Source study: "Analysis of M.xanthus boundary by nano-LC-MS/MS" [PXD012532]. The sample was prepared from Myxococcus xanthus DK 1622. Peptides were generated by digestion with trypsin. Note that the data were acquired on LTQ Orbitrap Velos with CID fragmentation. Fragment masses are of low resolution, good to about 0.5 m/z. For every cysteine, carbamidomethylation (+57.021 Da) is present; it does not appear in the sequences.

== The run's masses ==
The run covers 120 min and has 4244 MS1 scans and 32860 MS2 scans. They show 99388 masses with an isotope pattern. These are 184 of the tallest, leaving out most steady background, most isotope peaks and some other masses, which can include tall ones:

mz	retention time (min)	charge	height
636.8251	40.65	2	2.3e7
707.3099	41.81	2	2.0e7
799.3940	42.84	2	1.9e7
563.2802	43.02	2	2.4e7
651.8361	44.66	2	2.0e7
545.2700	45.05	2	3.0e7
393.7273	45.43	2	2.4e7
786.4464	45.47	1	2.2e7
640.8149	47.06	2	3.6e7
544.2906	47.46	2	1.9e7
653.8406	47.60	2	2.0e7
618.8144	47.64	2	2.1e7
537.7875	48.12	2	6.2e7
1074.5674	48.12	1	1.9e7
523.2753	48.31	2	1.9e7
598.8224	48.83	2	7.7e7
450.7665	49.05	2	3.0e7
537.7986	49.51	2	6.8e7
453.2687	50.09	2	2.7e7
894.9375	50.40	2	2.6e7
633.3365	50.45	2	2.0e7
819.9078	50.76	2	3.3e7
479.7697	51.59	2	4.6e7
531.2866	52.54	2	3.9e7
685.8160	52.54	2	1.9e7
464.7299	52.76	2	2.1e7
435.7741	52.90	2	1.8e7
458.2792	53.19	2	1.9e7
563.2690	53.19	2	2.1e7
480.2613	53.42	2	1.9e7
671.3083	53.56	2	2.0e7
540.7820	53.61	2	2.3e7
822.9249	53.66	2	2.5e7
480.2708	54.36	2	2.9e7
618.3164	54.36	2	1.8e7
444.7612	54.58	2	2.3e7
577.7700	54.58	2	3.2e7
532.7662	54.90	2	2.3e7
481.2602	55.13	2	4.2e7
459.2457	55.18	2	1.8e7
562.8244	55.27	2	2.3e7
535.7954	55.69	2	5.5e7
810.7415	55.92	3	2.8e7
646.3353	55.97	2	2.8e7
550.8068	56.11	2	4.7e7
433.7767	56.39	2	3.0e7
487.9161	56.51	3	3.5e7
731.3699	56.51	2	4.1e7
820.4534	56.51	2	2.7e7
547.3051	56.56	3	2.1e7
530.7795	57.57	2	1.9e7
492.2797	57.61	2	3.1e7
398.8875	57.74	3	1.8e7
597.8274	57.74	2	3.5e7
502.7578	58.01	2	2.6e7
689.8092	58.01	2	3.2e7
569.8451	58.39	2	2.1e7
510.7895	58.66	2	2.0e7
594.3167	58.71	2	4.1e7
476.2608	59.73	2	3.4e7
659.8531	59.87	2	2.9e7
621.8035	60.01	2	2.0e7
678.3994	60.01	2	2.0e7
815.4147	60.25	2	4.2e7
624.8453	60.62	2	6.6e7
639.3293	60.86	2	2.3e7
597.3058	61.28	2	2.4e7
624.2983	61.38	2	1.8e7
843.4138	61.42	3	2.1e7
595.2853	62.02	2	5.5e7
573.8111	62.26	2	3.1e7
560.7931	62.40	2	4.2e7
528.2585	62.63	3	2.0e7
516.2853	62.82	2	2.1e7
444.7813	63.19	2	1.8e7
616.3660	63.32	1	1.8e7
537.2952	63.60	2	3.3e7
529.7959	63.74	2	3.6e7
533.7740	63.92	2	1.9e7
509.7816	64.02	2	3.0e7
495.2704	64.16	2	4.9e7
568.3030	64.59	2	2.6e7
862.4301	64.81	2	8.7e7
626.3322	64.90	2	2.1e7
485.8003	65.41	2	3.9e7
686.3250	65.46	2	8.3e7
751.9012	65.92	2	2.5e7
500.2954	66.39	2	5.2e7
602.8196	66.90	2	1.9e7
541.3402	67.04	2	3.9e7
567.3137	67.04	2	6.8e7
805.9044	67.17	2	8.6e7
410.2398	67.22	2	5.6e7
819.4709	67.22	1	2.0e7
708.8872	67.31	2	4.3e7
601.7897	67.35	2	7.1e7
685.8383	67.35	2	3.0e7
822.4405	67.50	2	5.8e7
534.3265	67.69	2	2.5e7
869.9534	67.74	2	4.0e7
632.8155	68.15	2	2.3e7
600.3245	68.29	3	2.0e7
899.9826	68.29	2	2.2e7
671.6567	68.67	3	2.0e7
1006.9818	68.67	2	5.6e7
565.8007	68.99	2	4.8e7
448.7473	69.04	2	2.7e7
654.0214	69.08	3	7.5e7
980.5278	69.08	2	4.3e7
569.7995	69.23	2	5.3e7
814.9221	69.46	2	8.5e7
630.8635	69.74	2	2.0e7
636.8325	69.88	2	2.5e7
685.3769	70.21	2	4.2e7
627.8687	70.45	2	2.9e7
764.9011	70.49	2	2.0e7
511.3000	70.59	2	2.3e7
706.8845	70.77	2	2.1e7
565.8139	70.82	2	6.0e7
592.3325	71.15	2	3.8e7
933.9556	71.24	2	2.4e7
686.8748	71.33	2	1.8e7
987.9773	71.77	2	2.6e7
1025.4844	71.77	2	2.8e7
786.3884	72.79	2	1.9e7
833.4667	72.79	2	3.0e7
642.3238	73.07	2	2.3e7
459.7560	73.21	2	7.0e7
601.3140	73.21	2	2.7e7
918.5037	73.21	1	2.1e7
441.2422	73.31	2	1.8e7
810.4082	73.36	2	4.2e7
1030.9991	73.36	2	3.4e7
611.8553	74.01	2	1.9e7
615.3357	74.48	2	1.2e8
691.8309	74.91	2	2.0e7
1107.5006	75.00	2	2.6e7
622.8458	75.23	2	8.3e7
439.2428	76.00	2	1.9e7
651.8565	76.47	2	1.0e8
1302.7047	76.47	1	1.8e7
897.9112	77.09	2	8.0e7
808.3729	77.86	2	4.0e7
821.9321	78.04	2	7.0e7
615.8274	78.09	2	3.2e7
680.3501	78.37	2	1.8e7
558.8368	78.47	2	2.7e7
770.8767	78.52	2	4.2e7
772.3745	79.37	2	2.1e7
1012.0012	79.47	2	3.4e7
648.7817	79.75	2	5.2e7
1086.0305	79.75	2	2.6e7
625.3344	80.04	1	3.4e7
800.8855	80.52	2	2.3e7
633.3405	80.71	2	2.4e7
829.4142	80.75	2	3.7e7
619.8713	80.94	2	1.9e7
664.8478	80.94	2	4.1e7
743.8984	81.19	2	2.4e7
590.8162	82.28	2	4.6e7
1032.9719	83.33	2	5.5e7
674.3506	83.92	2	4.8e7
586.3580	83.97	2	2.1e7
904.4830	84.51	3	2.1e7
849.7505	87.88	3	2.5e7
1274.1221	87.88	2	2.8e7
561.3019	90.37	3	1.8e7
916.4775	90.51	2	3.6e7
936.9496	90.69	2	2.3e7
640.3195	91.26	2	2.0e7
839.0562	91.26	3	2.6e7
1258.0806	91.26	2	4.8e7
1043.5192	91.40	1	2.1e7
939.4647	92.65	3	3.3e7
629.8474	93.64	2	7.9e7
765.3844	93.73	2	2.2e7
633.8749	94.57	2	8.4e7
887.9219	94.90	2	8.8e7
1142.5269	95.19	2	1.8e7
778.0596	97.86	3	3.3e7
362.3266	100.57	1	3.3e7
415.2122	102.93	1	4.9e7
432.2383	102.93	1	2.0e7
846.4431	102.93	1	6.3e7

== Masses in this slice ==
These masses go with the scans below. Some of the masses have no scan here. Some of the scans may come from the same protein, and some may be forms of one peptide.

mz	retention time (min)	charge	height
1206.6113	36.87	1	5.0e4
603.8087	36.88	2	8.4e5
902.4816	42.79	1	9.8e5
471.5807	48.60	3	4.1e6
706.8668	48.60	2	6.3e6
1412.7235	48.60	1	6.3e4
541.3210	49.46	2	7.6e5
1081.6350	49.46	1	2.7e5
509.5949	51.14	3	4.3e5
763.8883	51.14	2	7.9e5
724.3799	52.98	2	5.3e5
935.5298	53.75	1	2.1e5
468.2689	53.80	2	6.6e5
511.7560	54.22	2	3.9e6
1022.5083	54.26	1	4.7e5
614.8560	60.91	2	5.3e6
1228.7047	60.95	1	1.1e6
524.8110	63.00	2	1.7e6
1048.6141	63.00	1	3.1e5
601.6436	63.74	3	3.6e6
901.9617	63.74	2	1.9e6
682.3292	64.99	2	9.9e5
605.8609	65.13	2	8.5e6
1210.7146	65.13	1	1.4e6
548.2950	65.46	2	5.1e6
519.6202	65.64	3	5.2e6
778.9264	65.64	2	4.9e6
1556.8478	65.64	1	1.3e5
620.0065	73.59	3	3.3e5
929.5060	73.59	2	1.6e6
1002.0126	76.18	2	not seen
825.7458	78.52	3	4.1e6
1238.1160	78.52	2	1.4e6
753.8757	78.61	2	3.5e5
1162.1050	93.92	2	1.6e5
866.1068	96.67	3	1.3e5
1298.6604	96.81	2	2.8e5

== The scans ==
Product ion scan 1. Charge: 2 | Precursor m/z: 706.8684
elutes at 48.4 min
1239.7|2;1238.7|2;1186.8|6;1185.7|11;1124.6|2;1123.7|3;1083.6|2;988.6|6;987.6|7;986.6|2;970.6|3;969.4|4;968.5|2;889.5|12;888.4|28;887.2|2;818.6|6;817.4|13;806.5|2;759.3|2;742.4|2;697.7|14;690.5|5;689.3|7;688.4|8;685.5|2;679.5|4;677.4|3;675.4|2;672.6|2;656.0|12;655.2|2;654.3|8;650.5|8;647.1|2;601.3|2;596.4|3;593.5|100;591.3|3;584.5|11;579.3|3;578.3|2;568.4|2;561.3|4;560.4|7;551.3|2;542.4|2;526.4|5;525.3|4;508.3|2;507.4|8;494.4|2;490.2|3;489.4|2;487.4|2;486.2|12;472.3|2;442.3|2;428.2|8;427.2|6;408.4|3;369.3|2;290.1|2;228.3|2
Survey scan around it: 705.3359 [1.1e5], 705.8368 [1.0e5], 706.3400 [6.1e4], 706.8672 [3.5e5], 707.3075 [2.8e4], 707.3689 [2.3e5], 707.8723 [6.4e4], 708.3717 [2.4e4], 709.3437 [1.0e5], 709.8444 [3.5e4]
Peptide call: INPTVAYQVHDR
Confidence: 0.99
From: Outer membrane protein P1 (MXAN_7040, Q1CWS0)
Labelled peaks:
228.3	b2+
290.1	y2+
427.2	y3+
494.4	y8++
507.4	b5-H2O+
525.3	b5+
526.4	y4+
578.3	b6-H2O+
579.3	b6-NH3+
584.5	y10-H2O++
593.5	y10++
596.4	b6+
650.5	y11++
654.3	y5+
655.2	y5+ isotope
697.7	prec-H2O++
742.4	b7-NH3+
817.4	y6+
888.4	y7+
889.5	y7+ isotope
968.5	b9-H2O+
986.6	b9+
987.6	y8+
1123.7	b10+
1124.6	b10+ isotope
1185.7	y10+
1186.8	y10+ isotope
1238.7	b11+
1239.7	b11+ isotope

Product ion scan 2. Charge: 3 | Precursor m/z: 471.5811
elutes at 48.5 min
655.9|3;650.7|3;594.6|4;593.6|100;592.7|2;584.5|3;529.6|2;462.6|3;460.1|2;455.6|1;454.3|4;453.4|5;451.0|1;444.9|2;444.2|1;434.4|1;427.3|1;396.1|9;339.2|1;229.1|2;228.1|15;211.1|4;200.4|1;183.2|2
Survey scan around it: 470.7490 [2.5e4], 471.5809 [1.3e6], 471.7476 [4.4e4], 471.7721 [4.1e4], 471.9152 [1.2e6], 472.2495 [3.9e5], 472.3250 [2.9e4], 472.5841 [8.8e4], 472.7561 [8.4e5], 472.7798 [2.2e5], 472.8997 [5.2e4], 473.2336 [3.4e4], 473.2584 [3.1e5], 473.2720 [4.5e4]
Same neutral mass as scan 1, at another charge and at about the same time. The peaks in common include scan 1's b2+, y10++ and y11++.
Peptide call: INPTVAYQVHDR
Confidence: 0.85
From: Outer membrane protein P1 (MXAN_7040, Q1CWS0)
Labelled peaks:
211.1	b2-NH3+
228.1	b2+
396.1	y10+++
584.5	y10-H2O++
593.6	y10++
650.7	y11++

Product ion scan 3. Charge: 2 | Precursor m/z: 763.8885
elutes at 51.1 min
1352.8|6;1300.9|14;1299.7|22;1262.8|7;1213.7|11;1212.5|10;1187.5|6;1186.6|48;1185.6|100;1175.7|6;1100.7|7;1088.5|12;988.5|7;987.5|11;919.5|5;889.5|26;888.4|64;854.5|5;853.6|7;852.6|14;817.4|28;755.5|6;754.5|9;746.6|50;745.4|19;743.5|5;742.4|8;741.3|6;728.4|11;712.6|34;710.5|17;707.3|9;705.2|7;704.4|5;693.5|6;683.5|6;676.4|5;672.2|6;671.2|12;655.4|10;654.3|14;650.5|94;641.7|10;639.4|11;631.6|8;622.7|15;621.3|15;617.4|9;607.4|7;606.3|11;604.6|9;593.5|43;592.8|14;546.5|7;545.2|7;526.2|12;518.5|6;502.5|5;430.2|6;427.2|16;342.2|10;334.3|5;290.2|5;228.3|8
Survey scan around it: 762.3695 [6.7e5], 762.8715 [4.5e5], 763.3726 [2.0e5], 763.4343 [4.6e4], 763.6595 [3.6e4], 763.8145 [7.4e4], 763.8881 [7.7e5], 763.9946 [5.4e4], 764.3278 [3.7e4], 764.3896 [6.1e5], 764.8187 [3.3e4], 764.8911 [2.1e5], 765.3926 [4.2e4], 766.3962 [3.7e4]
Relative to scan 1, the neutral mass is about 114.04 Da heavier. Shared peaks include that scan's y4+, y5+, y6+, y7+, y8+, y10+, y10++ and y11++. Moved by the same mass: scan 1's b2+ to 342.2 (b3+ here), b5+ to 639.4 (b6+ here), b6+ to 710.5 (b7+ here), b9+ to 1100.7 (b10+ here), b11+ to 1352.8 (b12+ here).
Peptide call: NINPTVAYQVHDR
Confidence: 0.99
From: Outer membrane protein P1 (MXAN_7040, Q1CWS0)
Labelled peaks:
228.3	b2+
290.2	y2+
342.2	b3+
427.2	y3+
526.2	y4+
593.5	y10++
621.3	b6-H2O+
639.4	b6+
650.5	y11++
654.3	y5+
707.3	y12++
710.5	b7+
817.4	y6+
888.4	y7+
889.5	y7+ isotope
987.5	y8+
988.5	y8+ isotope
1088.5	y9+
1100.7	b10+
1185.6	y10+
1186.6	y10+ isotope
1299.7	y11+
1300.9	y11+ isotope
1352.8	b12+

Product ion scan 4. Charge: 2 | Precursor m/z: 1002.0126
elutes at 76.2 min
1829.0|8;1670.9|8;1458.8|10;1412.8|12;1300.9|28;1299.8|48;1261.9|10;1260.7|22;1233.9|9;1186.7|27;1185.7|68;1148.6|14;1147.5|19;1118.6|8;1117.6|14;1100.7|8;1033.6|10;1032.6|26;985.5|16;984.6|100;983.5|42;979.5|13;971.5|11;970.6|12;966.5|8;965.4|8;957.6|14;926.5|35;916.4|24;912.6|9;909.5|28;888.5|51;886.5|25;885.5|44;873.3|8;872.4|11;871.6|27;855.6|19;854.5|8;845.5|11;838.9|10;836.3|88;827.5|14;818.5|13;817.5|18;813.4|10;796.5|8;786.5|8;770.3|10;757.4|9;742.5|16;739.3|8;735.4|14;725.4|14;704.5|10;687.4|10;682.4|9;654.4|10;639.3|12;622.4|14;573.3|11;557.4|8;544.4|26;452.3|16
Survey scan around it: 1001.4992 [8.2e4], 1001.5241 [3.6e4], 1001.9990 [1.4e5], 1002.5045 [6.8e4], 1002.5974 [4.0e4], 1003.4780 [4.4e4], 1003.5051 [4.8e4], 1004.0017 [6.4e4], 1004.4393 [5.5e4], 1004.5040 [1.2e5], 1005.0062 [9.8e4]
Against scan 3, the neutral mass is about 476.25 Da heavier. The peaks in common include that scan's y5+, y6+, y7+, y10+ and y11+. Moved by the same mass: that scan's b2+ to 704.5 (b6+ here), b3+ to 818.5 (b7+ here), b12+ to 1829.0 (b16+ here).
Peptide call: LSIYNINPTVAYQVHDR
Confidence: 0.99
From: Outer membrane protein P1 (MXAN_7040, Q1CWS0)
Labelled peaks:
654.4	y5+
687.4	b6-NH3+
704.5	b6+
817.5	y6+
818.5	b7+
845.5	y14++
871.6	y7-NH3+
872.4	y7-NH3+ isotope
888.5	y7+
1185.7	y10+
1299.8	y11+
1300.9	y11+ isotope
1412.8	y12+
1829.0	b16+

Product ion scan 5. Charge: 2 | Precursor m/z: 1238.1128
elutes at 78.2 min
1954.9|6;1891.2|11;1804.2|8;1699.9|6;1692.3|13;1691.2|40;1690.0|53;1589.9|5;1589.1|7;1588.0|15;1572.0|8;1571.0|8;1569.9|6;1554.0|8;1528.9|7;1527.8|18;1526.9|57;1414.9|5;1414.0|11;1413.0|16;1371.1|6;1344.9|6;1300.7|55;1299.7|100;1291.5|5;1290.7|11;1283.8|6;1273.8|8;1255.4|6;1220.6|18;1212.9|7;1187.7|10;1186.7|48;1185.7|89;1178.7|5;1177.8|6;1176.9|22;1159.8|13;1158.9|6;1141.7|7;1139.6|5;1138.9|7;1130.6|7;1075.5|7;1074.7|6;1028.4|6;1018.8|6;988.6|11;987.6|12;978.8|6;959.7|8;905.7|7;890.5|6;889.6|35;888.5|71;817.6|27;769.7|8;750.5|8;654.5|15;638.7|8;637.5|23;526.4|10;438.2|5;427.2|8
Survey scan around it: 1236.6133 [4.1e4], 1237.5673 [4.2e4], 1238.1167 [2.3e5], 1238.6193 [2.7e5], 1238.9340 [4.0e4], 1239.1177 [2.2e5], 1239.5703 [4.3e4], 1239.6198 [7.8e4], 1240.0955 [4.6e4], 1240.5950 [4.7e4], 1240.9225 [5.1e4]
Compared with scan 4, the neutral mass is about 472.20 Da heavier. The peaks in common include that scan's y5+, y6+, y7+, y10+, y11+ and y12+. Shifted by that mass: that scan's b6+ to 1176.9 (b11+ here), b7+ to 1290.7 (b12+ here).
Peptide call: AQESGLSIYNINPTVAYQVHDR
Confidence: 0.99
From: Outer membrane protein P1 (MXAN_7040, Q1CWS0)
Labelled peaks:
427.2	y3+
526.4	y4+
637.5	y5-NH3+
638.7	y5-NH3+ isotope
654.5	y5+
769.7	b8-NH3+
817.6	y6+
888.5	y7+
889.6	y7+ isotope
987.6	y8+
1138.9	y20++
1159.8	b11-NH3+
1176.9	b11+
1177.8	b11+ isotope
1185.7	y10+
1186.7	y10+ isotope
1273.8	b12-NH3+
1290.7	b12+
1299.7	y11+
1300.7	y11+ isotope
1413.0	y12+
1414.0	y12+ isotope
1526.9	y13+
1527.8	y13+ isotope
1569.9	b15-H2O+
1571.0	b15-NH3+
1572.0	b15-NH3+ isotope
1588.0	b15+
1589.1	b15+ isotope
1690.0	y14+
1691.2	y14+ isotope
1804.2	b17-H2O+

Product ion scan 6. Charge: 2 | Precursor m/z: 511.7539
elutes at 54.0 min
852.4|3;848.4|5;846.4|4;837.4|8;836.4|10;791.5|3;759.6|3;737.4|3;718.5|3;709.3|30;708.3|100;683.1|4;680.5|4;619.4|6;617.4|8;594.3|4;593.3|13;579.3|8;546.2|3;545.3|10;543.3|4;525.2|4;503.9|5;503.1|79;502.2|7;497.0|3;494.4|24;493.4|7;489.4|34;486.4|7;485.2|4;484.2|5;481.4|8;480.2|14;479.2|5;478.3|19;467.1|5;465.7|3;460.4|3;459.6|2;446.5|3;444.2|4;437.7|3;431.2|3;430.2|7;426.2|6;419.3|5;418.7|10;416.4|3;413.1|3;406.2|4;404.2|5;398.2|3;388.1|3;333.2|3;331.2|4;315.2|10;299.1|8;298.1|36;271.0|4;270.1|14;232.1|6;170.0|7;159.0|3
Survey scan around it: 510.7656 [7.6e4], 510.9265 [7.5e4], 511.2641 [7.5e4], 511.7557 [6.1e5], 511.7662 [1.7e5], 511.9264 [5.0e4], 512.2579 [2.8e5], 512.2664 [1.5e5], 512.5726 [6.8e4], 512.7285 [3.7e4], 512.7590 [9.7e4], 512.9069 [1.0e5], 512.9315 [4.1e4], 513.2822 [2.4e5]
Peptide call: WKDDFVGR
Confidence: 0.99
From: Outer membrane protein P1 (MXAN_7040, Q1CWS0)
Labelled peaks:
232.1	y2+
298.1	b2-NH3+
315.2	b2+
331.2	y3+
413.1	b3-NH3+
418.7	y7++
430.2	b3+
431.2	b3+ isotope
478.3	y4+
479.2	y4+ isotope
503.1	prec-H2O++
545.3	b4+
546.2	b4+ isotope
593.3	y5+
594.3	y5+ isotope
708.3	y6+
709.3	y6+ isotope
791.5	b6+
836.4	y7+
848.4	b7+

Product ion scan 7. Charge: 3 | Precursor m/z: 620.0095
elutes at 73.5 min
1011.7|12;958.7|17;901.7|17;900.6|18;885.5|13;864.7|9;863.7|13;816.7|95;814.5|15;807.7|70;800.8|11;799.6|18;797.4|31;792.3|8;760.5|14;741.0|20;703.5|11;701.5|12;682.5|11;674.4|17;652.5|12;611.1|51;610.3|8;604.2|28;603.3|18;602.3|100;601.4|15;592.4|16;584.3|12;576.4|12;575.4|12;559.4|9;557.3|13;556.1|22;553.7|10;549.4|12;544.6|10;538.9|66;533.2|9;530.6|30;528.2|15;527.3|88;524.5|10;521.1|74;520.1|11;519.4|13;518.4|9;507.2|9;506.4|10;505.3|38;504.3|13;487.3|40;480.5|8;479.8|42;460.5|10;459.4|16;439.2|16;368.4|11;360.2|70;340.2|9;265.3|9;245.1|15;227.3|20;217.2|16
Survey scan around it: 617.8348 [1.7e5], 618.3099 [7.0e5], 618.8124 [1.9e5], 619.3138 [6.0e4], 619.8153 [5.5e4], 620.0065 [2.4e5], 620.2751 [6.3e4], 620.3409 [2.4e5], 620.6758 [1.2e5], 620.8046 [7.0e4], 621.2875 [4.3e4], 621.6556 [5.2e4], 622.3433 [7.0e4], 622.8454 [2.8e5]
Peptide call: ILPSLQFTPTGGSVQGQK
Confidence: 0.99
From: Outer membrane protein P1 (MXAN_7040, Q1CWS0)
Labelled peaks:
227.3	b2+
479.8	y10++
524.5	b5+
530.6	y11++
559.4	y5+
604.2	y12++
652.5	b6+
703.5	y7+
760.5	y8+
799.6	b7+
816.7	y16++
900.6	b8+
958.7	y10+

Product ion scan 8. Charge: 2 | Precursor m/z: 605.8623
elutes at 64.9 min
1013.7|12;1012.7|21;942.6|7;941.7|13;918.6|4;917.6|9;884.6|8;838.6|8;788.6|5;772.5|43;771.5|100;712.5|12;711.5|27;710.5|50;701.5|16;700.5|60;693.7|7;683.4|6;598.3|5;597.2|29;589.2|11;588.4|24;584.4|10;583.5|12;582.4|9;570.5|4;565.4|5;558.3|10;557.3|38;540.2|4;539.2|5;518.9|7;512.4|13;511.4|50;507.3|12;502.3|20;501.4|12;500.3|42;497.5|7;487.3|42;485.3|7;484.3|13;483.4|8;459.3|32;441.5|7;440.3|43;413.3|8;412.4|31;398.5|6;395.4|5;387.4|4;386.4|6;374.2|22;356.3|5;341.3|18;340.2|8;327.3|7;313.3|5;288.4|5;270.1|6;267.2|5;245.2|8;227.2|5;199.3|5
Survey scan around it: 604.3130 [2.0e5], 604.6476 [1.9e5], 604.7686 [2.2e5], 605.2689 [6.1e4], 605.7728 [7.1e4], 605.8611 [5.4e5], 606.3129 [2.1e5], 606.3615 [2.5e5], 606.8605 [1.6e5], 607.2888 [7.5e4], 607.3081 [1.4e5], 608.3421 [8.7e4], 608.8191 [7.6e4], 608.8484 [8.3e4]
Peptide call: VVAGIAVTPLDR
Confidence: 0.99
From: Outer membrane protein P1 (MXAN_7040, Q1CWS0)
Labelled peaks:
199.3	b2+
270.1	b3+
327.3	b4+
412.4	a5+
440.3	b5+
441.5	b5+ isotope
483.4	a6+ or y4-NH3+
500.3	y4+
501.4	y4+ isotope
511.4	b6+
512.4	b6+ isotope
582.4	a7+
597.2	prec-H2O++
700.5	y6+
701.5	y6+ isotope
711.5	b8+
712.5	b8+ isotope
771.5	y7+
772.5	y7+ isotope
884.6	y8+
941.7	y9+
942.6	y9+ isotope
1012.7	y10+
1013.7	y10+ isotope

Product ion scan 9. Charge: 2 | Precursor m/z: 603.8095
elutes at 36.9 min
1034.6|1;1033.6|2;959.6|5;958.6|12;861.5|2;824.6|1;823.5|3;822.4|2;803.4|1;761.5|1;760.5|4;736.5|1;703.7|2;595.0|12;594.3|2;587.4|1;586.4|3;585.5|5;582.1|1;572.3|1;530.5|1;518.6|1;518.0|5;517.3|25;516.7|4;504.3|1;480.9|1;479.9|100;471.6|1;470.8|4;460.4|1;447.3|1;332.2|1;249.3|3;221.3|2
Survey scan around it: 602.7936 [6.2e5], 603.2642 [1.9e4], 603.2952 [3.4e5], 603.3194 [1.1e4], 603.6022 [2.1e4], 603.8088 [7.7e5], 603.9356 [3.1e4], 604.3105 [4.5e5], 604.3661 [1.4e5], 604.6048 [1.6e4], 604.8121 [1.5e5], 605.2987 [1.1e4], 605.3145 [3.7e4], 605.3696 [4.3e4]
Against scan 7, this peptide measures about 651.40 Da lighter. Recurring here: scan 7's y8+, y10+ and y10++. Shifted by that mass: scan 7's b8+ to 249.3 (b2+ here).
Peptide call: FTPTGGSVQGQK
Confidence: 0.99
From: Outer membrane protein P1 (MXAN_7040, Q1CWS0)
Labelled peaks:
249.3	b2+
460.4	y4+
470.8	y10-H2O++
479.9	y10++
595.0	prec-H2O++
760.5	y8+
761.5	y8+ isotope
958.6	y10+
959.6	y10+ isotope

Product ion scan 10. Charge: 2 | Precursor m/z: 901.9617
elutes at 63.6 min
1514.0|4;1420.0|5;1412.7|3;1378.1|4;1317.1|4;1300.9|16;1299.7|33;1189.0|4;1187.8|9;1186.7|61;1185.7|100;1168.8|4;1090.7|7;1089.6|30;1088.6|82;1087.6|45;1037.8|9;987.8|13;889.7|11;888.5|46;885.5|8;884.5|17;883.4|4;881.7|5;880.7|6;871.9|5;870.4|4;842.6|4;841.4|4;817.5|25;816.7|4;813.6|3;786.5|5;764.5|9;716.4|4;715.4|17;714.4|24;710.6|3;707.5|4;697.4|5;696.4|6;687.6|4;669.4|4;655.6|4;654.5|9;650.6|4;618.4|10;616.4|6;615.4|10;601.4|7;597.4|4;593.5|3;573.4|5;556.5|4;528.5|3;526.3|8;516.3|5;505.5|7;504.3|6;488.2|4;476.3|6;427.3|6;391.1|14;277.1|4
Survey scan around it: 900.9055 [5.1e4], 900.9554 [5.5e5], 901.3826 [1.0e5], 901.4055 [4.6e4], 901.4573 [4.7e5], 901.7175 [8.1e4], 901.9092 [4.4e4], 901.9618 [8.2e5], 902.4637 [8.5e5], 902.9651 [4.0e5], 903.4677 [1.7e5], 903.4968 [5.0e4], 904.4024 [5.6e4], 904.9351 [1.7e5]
Relative to scan 4, this peptide measures about 200.10 Da lighter. Recurring here: that scan's y5+, y6+, y7+, y10+, y11+ and y12+. Moved by the same mass: scan 4's b6+ to 504.3 (b4+ here), b7+ to 618.4 (b5+ here).
Peptide call: IYNINPTVAYQVHDR
Confidence: 0.99
From: Outer membrane protein P1 (MXAN_7040, Q1CWS0)
Labelled peaks:
277.1	b2+
391.1	b3+
427.3	y3+
476.3	a4+
504.3	b4+
526.3	y4+
593.5	y10++
601.4	b5-NH3+
618.4	b5+
650.6	y11++
654.5	y5+
655.6	y5+ isotope
687.6	a6+
715.4	b6+
716.4	b6+ isotope
817.5	y6+
870.4	y7-H2O+
888.5	y7+
1088.6	y9+
1089.6	y9+ isotope
1185.7	y10+
1186.7	y10+ isotope
1299.7	y11+
1300.9	y11+ isotope
1412.7	y12+

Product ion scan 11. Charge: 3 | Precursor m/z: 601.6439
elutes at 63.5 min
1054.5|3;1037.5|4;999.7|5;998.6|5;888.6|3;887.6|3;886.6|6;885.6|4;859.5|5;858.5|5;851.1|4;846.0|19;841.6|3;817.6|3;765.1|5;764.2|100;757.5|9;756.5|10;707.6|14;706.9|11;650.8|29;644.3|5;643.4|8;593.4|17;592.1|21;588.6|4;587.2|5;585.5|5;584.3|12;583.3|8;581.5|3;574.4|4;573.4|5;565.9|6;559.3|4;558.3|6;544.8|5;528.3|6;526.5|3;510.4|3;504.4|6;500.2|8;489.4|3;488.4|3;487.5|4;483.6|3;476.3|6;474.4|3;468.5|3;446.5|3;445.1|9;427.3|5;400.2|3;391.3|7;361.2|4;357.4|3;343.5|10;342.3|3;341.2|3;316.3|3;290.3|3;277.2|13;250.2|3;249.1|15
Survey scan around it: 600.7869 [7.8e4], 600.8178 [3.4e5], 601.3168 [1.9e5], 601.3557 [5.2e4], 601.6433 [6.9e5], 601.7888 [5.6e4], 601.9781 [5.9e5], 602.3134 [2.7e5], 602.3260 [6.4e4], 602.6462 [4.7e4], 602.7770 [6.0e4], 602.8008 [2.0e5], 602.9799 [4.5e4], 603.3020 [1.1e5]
Same neutral mass as scan 10, at another charge and at about the same time. Shared peaks include that scan's b3+, b4+, y3+, y4+, y6+, y7+, y10++ and y11++.
Peptide call: IYNINPTVAYQVHDR
Confidence: 0.99
From: Outer membrane protein P1 (MXAN_7040, Q1CWS0)
Labelled peaks:
249.1	a2+
277.2	b2+
290.3	y2+
391.3	b3+
427.3	y3+
445.1	y7++
504.4	b4+
526.5	y4+
593.4	y10++
650.8	y11++
706.9	y12++
764.2	y13++
817.6	y6+
888.6	y7+

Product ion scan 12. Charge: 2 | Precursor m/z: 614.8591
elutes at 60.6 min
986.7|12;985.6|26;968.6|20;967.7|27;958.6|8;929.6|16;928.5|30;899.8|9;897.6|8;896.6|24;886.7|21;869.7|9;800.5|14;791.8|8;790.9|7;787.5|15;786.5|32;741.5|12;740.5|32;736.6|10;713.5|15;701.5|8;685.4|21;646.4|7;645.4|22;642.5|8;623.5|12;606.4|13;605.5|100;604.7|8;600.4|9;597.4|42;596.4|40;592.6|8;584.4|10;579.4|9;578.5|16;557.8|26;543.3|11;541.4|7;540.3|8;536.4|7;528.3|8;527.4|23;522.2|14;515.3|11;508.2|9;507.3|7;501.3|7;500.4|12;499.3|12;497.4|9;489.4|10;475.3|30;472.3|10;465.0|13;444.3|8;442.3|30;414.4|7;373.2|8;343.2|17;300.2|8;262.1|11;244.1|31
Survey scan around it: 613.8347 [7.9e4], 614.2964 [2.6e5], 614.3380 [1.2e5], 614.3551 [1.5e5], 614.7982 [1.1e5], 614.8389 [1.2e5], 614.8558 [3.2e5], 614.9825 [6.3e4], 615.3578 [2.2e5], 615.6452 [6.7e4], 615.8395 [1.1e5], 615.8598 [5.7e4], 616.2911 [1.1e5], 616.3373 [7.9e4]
Peptide call: FNAGVQAVVVPK
Confidence: 0.98
From: Outer membrane protein P1 (MXAN_7040, Q1CWS0)
Labelled peaks:
244.1	y2+ or b2-H2O+
262.1	b2+
343.2	y3+
373.2	b4-NH3+
442.3	y4+
472.3	b5-NH3+
489.4	b5+
600.4	b6-NH3+
605.5	prec-H2O++
740.5	y7+
741.5	y7+ isotope
896.6	y9+
897.6	y9+ isotope
967.7	y10+
985.6	b10+
986.7	b10+ isotope

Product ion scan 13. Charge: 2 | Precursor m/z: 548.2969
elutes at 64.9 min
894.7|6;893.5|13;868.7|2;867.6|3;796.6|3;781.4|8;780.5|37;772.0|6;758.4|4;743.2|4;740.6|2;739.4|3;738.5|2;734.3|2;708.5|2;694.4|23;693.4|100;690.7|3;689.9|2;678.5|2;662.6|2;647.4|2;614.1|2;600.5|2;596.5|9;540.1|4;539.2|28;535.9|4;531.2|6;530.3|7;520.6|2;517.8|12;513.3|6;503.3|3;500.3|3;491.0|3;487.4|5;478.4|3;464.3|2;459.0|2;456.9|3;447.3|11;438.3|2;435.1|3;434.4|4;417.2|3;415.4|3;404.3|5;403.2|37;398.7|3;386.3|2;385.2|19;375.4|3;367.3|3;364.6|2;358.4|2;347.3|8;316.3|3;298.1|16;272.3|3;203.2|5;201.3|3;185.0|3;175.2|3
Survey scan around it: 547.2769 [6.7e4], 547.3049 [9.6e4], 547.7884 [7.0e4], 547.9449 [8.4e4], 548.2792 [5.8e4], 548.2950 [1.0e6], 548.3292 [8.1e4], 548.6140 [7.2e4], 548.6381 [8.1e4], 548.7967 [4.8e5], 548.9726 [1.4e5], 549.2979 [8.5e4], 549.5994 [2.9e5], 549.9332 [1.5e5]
Peptide call: TTLSPPPHVF
Confidence: 0.99
From: Outer membrane protein P1 (MXAN_7040, Q1CWS0)
Labelled peaks:
175.2	a2+
185.0	b2-H2O+
203.2	b2+
298.1	b3-H2O+
316.3	b3+
385.2	b4-H2O+
386.3	b4-H2O+ isotope
403.2	b4+
404.3	b4+ isotope
447.3	y8++
500.3	b5+
539.2	prec-H2O++
596.5	y5+
693.4	y6+
694.4	b7+
780.5	y7+
781.4	y7+ isotope
893.5	y8+

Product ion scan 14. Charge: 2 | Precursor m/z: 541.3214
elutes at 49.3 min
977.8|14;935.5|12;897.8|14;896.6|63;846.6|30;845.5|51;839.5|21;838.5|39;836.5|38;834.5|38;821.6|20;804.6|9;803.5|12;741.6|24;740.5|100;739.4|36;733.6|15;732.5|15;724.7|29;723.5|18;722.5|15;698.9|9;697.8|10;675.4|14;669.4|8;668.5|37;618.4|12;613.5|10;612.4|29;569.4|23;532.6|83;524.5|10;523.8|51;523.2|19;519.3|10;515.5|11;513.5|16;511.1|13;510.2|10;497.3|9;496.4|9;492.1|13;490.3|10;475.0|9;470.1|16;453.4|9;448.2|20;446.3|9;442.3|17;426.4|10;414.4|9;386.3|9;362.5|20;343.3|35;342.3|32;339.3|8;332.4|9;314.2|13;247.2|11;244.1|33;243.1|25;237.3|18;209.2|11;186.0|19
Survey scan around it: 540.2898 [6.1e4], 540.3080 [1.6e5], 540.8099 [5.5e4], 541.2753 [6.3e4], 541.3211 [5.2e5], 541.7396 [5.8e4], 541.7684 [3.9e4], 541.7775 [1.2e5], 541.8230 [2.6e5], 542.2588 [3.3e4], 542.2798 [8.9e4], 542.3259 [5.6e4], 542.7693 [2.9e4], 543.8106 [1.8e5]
Relative to scan 12, this peptide measures about 147.08 Da lighter. Shared peaks include scan 12's y3+, y4+, y7+ and y9+. Moved by the same mass: that scan's b5+ to 342.3 (b4+ here), b10+ to 838.5 (b9+ here).
Peptide call: NAGVQAVVVPK
Confidence: 0.98
From: Outer membrane protein P1 (MXAN_7040, Q1CWS0)
Labelled peaks:
186.0	b2+
243.1	b3+
244.1	y2+
314.2	a4+
342.3	b4+
343.3	y3+
442.3	y4+
470.1	b5+
523.2	b6-H2O+
532.6	prec-H2O++
612.4	y6+
613.5	y6+ isotope
722.5	b8-NH3+ or y7-H2O+
739.4	b8+
740.5	y7+
741.6	y7+ isotope
838.5	b9+
839.5	y8+
896.6	y9+
935.5	b10+

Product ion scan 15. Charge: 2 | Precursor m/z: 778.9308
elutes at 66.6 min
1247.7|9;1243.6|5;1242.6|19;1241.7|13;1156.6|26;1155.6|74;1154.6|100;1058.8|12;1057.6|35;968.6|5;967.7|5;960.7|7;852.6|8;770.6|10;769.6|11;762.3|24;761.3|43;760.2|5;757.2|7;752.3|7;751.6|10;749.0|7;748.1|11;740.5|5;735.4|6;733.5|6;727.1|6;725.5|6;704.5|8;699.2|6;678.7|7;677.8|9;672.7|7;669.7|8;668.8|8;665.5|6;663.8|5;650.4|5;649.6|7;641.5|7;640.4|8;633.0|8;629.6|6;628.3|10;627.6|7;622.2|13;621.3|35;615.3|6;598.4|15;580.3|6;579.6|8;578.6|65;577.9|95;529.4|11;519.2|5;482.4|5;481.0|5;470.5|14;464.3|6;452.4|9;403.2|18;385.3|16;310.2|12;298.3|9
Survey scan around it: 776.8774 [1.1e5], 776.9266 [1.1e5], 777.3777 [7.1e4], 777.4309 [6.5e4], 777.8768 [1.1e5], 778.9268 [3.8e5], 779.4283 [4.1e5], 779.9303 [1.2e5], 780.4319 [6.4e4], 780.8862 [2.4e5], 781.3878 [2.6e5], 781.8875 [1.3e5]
Relative to scan 13, this peptide measures about 461.27 Da heavier. The peaks in common include scan 13's b4+. Shifted by that mass, divided by the ion's charge: that scan's y5+ to 1057.6 (y9+ here), y6+ to 1154.6 (y10+ here), y7+ to 1241.7 (y11+ here), y8++ to 677.8 (y12++ here).
Peptide call: TTLSPPPHVFAVYK
Confidence: 0.99
From: Outer membrane protein P1 (MXAN_7040, Q1CWS0)
Labelled peaks:
298.3	b3-H2O+
310.2	y2+
385.3	b4-H2O+
403.2	b4+
481.0	y8++
482.4	b5-H2O+
529.4	y9++
577.9	y10++
580.3	b6-NH3+
621.3	y11++
677.8	y12++
1057.6	y9+
1154.6	y10+
1155.6	y10+ isotope
1241.7	y11+
1247.7	b12+

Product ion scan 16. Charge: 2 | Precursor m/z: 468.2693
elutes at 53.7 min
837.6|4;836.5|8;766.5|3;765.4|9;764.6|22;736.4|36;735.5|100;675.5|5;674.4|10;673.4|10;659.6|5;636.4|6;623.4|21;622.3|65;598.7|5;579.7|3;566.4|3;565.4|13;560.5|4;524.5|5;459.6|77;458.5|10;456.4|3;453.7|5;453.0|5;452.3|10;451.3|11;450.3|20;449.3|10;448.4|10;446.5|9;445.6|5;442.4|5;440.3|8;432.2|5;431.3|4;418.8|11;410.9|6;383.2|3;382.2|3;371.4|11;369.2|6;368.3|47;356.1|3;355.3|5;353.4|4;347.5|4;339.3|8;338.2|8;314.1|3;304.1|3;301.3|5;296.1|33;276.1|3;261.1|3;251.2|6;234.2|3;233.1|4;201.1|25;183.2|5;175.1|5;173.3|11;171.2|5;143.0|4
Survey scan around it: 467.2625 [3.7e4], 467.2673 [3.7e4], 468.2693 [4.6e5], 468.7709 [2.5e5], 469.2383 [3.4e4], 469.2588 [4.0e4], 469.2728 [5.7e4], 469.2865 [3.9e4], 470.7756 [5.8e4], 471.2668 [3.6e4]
Peptide call: VTLGVQYR
Confidence: 0.99
From: Outer membrane protein P1 (MXAN_7040, Q1CWS0)
Labelled peaks:
173.3	a2+
175.1	y1+
183.2	b2-H2O+
201.1	b2+
296.1	b3-H2O+
338.2	y2+
353.4	b4-H2O+
368.3	y6++
371.4	b4+
418.8	y7++
449.3	y3-NH3+
459.6	prec-H2O++
565.4	y4+
566.4	y4+ isotope
622.3	y5+
623.4	y5+ isotope
735.5	y6+
736.4	y6+ isotope
836.5	y7+
837.6	y7+ isotope

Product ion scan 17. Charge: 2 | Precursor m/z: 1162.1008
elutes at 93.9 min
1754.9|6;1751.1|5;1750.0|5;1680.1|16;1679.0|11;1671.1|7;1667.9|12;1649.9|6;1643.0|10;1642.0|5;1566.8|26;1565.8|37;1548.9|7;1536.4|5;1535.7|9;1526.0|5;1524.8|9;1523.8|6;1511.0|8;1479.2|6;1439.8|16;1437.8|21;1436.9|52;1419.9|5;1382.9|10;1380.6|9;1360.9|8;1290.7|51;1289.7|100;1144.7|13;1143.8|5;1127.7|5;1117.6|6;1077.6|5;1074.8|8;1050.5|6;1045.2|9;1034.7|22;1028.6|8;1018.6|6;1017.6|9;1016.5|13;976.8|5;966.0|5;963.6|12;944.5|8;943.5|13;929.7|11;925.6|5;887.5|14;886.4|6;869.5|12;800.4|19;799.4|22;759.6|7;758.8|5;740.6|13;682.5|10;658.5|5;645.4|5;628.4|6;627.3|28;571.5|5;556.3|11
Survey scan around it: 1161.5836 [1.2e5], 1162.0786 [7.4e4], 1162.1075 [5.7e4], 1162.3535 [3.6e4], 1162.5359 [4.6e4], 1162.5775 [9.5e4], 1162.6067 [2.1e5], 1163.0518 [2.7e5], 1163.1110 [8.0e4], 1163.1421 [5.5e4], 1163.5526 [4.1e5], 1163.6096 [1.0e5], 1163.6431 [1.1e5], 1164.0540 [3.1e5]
Peptide call: SFPELAIEFPDNPAINNPLPK
Confidence: 0.90
From: Outer membrane protein P1 (MXAN_7040, Q1CWS0)
Labelled peaks:
556.3	b5-H2O+
627.3	b6-H2O+
645.4	b6+
682.5	y6+
740.6	b7-H2O+
869.5	b8-H2O+
887.5	b8+
963.6	y9+
1016.5	b9-H2O+
1017.6	b9-H2O+ isotope
1034.7	b9+
1045.2	y19++
1077.6	y10+
1289.7	y12+
1290.7	y12+ isotope
1419.9	y13-NH3+
1436.9	y13+
1437.8	y13+ isotope
1439.8	b13-H2O+
1548.9	y14-NH3+
1565.8	y14+
1566.8	y14+ isotope
1642.0	b15+
1679.0	y15+
1750.0	y16+
1751.1	y16+ isotope

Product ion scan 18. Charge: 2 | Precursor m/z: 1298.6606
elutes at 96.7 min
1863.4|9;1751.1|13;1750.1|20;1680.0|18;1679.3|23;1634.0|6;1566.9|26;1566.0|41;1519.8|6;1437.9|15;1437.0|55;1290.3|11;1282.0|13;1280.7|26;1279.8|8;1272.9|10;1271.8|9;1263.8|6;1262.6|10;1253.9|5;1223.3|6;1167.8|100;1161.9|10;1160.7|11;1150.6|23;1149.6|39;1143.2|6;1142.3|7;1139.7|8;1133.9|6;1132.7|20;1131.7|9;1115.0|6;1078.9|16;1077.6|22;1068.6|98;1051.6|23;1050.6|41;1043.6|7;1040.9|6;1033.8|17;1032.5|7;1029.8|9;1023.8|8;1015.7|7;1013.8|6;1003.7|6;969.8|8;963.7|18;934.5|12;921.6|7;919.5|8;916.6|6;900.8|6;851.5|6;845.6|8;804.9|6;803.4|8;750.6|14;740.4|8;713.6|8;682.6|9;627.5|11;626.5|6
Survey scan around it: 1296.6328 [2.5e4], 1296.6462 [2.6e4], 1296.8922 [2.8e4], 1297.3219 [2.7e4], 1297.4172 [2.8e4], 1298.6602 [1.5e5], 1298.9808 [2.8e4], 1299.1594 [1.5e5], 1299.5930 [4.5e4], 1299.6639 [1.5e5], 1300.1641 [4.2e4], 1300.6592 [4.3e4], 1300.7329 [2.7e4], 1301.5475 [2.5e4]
Against scan 17, the neutral mass is about 273.12 Da heavier. The peaks in common include that scan's y6+, y9+, y10+, y13+, y14+ and y16+. Shifted by that mass: scan 17's b8+ to 1160.7 (b10+ here).
Peptide call: WSSFPELAIEFPDNPAINNPLPK
Confidence: 0.90
From: Outer membrane protein P1 (MXAN_7040, Q1CWS0)
Labelled peaks:
682.6	y6+
963.7	y9+
1003.7	a9+
1013.8	b9-H2O+
1077.6	y10+
1132.7	a10+
1160.7	b10+
1161.9	b10+ isotope
1271.8	y12-H2O+
1272.9	y12-NH3+
1279.8	a11+
1437.0	y13+
1437.9	y13+ isotope
1519.8	b13+
1566.0	y14+
1566.9	y14+ isotope
1634.0	b14+
1750.1	y16+
1751.1	y16+ isotope

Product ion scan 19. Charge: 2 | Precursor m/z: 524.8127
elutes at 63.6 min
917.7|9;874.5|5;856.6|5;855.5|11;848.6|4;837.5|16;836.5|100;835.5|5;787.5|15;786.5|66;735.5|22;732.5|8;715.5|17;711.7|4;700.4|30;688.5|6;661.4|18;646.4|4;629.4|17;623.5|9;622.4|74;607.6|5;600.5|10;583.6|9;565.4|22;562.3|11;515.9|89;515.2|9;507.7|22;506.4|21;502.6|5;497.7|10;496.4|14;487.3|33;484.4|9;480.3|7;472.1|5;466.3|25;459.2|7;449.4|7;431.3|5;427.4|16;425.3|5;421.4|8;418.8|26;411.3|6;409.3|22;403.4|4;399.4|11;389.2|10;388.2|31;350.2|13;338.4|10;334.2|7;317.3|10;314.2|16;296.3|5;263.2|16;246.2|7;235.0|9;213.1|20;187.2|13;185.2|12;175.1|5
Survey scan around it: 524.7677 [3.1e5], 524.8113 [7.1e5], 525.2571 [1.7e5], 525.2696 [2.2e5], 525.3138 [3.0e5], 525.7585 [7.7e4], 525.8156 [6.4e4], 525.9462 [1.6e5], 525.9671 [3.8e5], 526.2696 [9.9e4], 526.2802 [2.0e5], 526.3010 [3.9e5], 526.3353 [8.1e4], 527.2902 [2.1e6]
Compared with scan 16, the neutral mass is about 113.09 Da heavier. Shared peaks include scan 16's y1+, y4+, y5+, y6+, y7+ and y7++. Moved by the same mass: that scan's b2+ to 314.2 (b3+ here), b4+ to 484.4 (b5+ here).
Peptide call: LVTLGVQYR
Confidence: 0.99
From: Outer membrane protein P1 (MXAN_7040, Q1CWS0)
Labelled peaks:
175.1	y1+
185.2	a2+
213.1	b2+
296.3	b3-H2O+
314.2	b3+
399.4	a4+
409.3	b4-H2O+
418.8	y7++
427.4	b4+
466.3	y3+
484.4	b5+
515.9	prec-H2O++
565.4	y4+
583.6	b6+
622.4	y5+
623.5	y5+ isotope
735.5	y6+
836.5	y7+
837.5	y7+ isotope
874.5	b8+

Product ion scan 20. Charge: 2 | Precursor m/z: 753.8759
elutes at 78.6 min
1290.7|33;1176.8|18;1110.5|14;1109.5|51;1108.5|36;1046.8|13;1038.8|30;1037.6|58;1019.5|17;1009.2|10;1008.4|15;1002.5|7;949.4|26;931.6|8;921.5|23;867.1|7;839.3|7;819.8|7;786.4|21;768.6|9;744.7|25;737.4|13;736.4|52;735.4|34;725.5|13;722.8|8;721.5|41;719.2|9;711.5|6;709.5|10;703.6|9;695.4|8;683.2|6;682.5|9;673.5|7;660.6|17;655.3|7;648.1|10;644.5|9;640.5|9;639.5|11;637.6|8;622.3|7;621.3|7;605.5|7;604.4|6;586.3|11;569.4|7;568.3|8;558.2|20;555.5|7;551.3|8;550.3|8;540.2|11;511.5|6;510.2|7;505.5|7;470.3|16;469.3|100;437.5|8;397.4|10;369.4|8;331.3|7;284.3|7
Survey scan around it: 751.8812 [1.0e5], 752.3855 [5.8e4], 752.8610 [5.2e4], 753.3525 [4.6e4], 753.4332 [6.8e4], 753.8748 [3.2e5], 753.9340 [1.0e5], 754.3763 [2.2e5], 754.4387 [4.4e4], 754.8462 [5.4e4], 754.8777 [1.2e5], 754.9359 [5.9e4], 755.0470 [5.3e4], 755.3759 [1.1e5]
Against scan 5, this peptide measures about 968.47 Da lighter. Shared peaks include that scan's b11+ and b12+. Shifted by that mass: that scan's y11+ to 331.3 (y3+ here), y14+ to 721.5 (y6+ here).
Peptide call: AQESGLSIYNINPT
Confidence: 0.90
From: Outer membrane protein P1 (MXAN_7040, Q1CWS0)
Labelled peaks:
331.3	y3+
540.2	y5-H2O+
558.2	y5+ or a6+
568.3	b6-H2O+
586.3	b6+
655.3	b7-H2O+
673.5	b7+
721.5	y6+
744.7	prec-H2O++
786.4	b8+
921.5	y8+
949.4	b9+
1176.8	b11+
1290.7	b12+

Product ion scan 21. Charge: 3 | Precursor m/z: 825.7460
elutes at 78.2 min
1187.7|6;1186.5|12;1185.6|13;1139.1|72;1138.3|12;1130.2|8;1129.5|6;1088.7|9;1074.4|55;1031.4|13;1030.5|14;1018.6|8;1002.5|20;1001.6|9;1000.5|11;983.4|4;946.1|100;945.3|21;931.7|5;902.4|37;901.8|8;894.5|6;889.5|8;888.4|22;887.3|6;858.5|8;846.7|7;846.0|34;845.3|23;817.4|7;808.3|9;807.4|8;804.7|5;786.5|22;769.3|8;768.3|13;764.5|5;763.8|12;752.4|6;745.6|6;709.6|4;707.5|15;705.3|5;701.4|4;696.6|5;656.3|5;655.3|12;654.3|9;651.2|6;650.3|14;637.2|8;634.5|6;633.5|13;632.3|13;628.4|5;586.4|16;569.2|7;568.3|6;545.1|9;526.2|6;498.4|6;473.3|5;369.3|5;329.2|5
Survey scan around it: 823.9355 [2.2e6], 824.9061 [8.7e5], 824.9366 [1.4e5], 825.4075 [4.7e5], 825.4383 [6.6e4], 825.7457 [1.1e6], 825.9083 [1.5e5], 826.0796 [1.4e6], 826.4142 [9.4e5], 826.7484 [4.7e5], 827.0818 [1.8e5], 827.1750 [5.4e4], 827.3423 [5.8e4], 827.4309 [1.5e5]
The same neutral mass as scan 5, in a different charge state and at about the same time. Recurring here: that scan's y4+, y5+, y6+, y7+ and y10+.
Peptide call: AQESGLSIYNINPTVAYQVHDR
Confidence: 0.99
From: Outer membrane protein P1 (MXAN_7040, Q1CWS0)
Labelled peaks:
329.2	b3+
473.3	b5+
526.2	y4+
568.3	b6-H2O+
586.4	b6+
650.3	y11++
654.3	y5+
655.3	b7-H2O+
763.8	y13++
786.5	b8+
817.4	y6+
845.3	y14++
888.4	y7+
889.5	y7+ isotope
902.4	y15++ or b17-H2O++
945.3	y16++
1002.5	y17++
1030.5	y18++
1074.4	y19++
1088.7	y9+
1185.6	y10+
1186.5	y10+ isotope

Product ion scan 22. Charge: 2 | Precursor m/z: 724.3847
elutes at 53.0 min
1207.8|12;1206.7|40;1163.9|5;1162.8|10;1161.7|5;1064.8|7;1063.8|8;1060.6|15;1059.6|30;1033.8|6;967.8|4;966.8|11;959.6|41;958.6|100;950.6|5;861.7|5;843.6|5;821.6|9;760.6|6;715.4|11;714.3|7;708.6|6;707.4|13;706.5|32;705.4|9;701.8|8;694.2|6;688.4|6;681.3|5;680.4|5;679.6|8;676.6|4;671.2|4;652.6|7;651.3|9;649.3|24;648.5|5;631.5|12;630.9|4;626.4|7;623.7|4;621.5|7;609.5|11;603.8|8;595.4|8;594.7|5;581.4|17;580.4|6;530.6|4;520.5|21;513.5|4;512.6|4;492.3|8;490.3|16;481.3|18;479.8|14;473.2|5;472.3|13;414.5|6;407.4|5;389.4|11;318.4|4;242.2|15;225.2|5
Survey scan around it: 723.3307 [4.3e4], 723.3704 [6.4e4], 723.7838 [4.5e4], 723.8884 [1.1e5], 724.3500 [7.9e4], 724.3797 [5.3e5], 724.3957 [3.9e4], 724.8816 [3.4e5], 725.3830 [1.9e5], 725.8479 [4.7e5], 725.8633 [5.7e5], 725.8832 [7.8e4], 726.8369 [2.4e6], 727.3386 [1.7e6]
Compared with scan 9, the neutral mass is about 241.15 Da heavier. Recurring here: that scan's y8+, y10+ and y10++. Moved by the same mass: scan 9's b2+ to 490.3 (b4+ here).
Peptide call: LQFTPTGGSVQGQK
Confidence: 0.80
From: Outer membrane protein P1 (MXAN_7040, Q1CWS0), if the peptide is right
Labelled peaks:
225.2	b2-NH3+
242.2	b2+
389.4	b3+
472.3	b4-H2O+
473.2	b4-H2O+ isotope
479.8	y10++
490.3	b4+
530.6	y11++
688.4	b6+
715.4	prec-H2O++
760.6	y8+
843.6	y9-H2O+
958.6	y10+
959.6	y10+ isotope
1059.6	y11+
1060.6	y11+ isotope
1206.7	y12+
1207.8	y12+ isotope

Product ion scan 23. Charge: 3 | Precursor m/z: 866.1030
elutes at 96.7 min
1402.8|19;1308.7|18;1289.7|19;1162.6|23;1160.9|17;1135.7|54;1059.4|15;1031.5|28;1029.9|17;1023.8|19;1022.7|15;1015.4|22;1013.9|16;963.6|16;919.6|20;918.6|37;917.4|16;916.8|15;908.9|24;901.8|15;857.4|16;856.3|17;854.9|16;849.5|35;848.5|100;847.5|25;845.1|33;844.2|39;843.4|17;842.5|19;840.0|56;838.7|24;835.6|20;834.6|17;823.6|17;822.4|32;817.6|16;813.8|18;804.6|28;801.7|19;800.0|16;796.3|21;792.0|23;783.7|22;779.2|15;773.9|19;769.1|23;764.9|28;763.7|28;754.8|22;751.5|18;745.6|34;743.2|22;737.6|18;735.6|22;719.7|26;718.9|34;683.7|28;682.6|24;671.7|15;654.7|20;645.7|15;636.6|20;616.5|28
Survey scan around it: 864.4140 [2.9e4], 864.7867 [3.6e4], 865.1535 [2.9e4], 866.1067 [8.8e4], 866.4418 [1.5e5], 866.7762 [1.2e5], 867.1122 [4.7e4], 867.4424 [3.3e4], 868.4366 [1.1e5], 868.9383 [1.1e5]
The same neutral mass as scan 18, in a different charge state and at about the same time. Recurring here: that scan's b10+, y6+ and y9+.
Peptide call: WSSFPELAIEFPDNPAINNPLPK
Confidence: 0.50
From: Outer membrane protein P1 (MXAN_7040, Q1CWS0), if the peptide is right
Labelled peaks:
645.7	y12++ or b11-H2O++
654.7	b11++
682.6	y6+
718.9	y13++
783.7	y14++
817.6	b14++
840.0	y15++
847.5	b7+
901.8	b16++
918.6	b8+
919.6	b8+ isotope
963.6	y9+
1015.4	b18++
1031.5	b9+
1160.9	b10+
1162.6	y21++
1289.7	y12+

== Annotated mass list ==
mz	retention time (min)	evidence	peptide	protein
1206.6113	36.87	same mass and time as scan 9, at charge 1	FTPTGGSVQGQK	Outer membrane protein P1 (Q1CWS0)
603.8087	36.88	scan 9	FTPTGGSVQGQK	Outer membrane protein P1 (Q1CWS0)
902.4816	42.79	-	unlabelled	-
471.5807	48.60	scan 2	INPTVAYQVHDR	Outer membrane protein P1 (Q1CWS0)
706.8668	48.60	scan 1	INPTVAYQVHDR	Outer membrane protein P1 (Q1CWS0)
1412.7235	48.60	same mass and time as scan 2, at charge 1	INPTVAYQVHDR	Outer membrane protein P1 (Q1CWS0)
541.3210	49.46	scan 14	NAGVQAVVVPK	Outer membrane protein P1 (Q1CWS0)
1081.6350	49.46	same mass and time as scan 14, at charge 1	NAGVQAVVVPK	Outer membrane protein P1 (Q1CWS0)
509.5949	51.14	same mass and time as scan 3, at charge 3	NINPTVAYQVHDR	Outer membrane protein P1 (Q1CWS0)
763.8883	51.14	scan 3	NINPTVAYQVHDR	Outer membrane protein P1 (Q1CWS0)
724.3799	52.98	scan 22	LQFTPTGGSVQGQK (uncertain)	Outer membrane protein P1 (Q1CWS0), if the peptide is right
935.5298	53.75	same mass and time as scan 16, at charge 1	VTLGVQYR	Outer membrane protein P1 (Q1CWS0)
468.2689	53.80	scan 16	VTLGVQYR	Outer membrane protein P1 (Q1CWS0)
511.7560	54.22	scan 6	WKDDFVGR	Outer membrane protein P1 (Q1CWS0)
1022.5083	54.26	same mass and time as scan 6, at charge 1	WKDDFVGR	Outer membrane protein P1 (Q1CWS0)
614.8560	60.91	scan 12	FNAGVQAVVVPK	Outer membrane protein P1 (Q1CWS0)
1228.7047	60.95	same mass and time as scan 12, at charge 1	FNAGVQAVVVPK	Outer membrane protein P1 (Q1CWS0)
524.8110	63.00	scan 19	LVTLGVQYR	Outer membrane protein P1 (Q1CWS0)
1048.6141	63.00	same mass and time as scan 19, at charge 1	LVTLGVQYR	Outer membrane protein P1 (Q1CWS0)
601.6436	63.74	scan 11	IYNINPTVAYQVHDR	Outer membrane protein P1 (Q1CWS0)
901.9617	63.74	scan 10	IYNINPTVAYQVHDR	Outer membrane protein P1 (Q1CWS0)
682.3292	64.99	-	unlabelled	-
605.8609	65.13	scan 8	VVAGIAVTPLDR	Outer membrane protein P1 (Q1CWS0)
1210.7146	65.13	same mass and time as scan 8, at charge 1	VVAGIAVTPLDR	Outer membrane protein P1 (Q1CWS0)
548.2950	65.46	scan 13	TTLSPPPHVF	Outer membrane protein P1 (Q1CWS0)
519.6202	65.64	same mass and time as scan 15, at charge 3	TTLSPPPHVFAVYK	Outer membrane protein P1 (Q1CWS0)
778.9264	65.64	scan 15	TTLSPPPHVFAVYK	Outer membrane protein P1 (Q1CWS0)
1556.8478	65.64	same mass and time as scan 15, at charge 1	TTLSPPPHVFAVYK	Outer membrane protein P1 (Q1CWS0)
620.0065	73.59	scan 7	ILPSLQFTPTGGSVQGQK	Outer membrane protein P1 (Q1CWS0)
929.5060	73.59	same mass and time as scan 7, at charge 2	ILPSLQFTPTGGSVQGQK	Outer membrane protein P1 (Q1CWS0)
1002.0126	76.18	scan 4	LSIYNINPTVAYQVHDR	Outer membrane protein P1 (Q1CWS0)
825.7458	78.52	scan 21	AQESGLSIYNINPTVAYQVHDR	Outer membrane protein P1 (Q1CWS0)
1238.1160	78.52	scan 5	AQESGLSIYNINPTVAYQVHDR	Outer membrane protein P1 (Q1CWS0)
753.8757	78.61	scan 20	AQESGLSIYNINPT	Outer membrane protein P1 (Q1CWS0)
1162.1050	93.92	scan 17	SFPELAIEFPDNPAINNPLPK	Outer membrane protein P1 (Q1CWS0)
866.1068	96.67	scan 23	WSSFPELAIEFPDNPAINNPLPK (uncertain)	Outer membrane protein P1 (Q1CWS0), if the peptide is right
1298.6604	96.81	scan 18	WSSFPELAIEFPDNPAINNPLPK	Outer membrane protein P1 (Q1CWS0)

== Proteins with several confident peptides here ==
- Scans 1, 2, 3, 4, 5, 6, 7, 8, 9, 10, 11, 12, 13, 14, 15, 16, 17, 18, 19, 20 and 21: 18 peptides of Outer membrane protein P1 (MXAN_7040, Q1CWS0). These scans cover residues 69-100, 121-128, 131-152, 192-212, 251-262 and 274-296 of its 397 residues. Scans 22 and 23 may belong here too.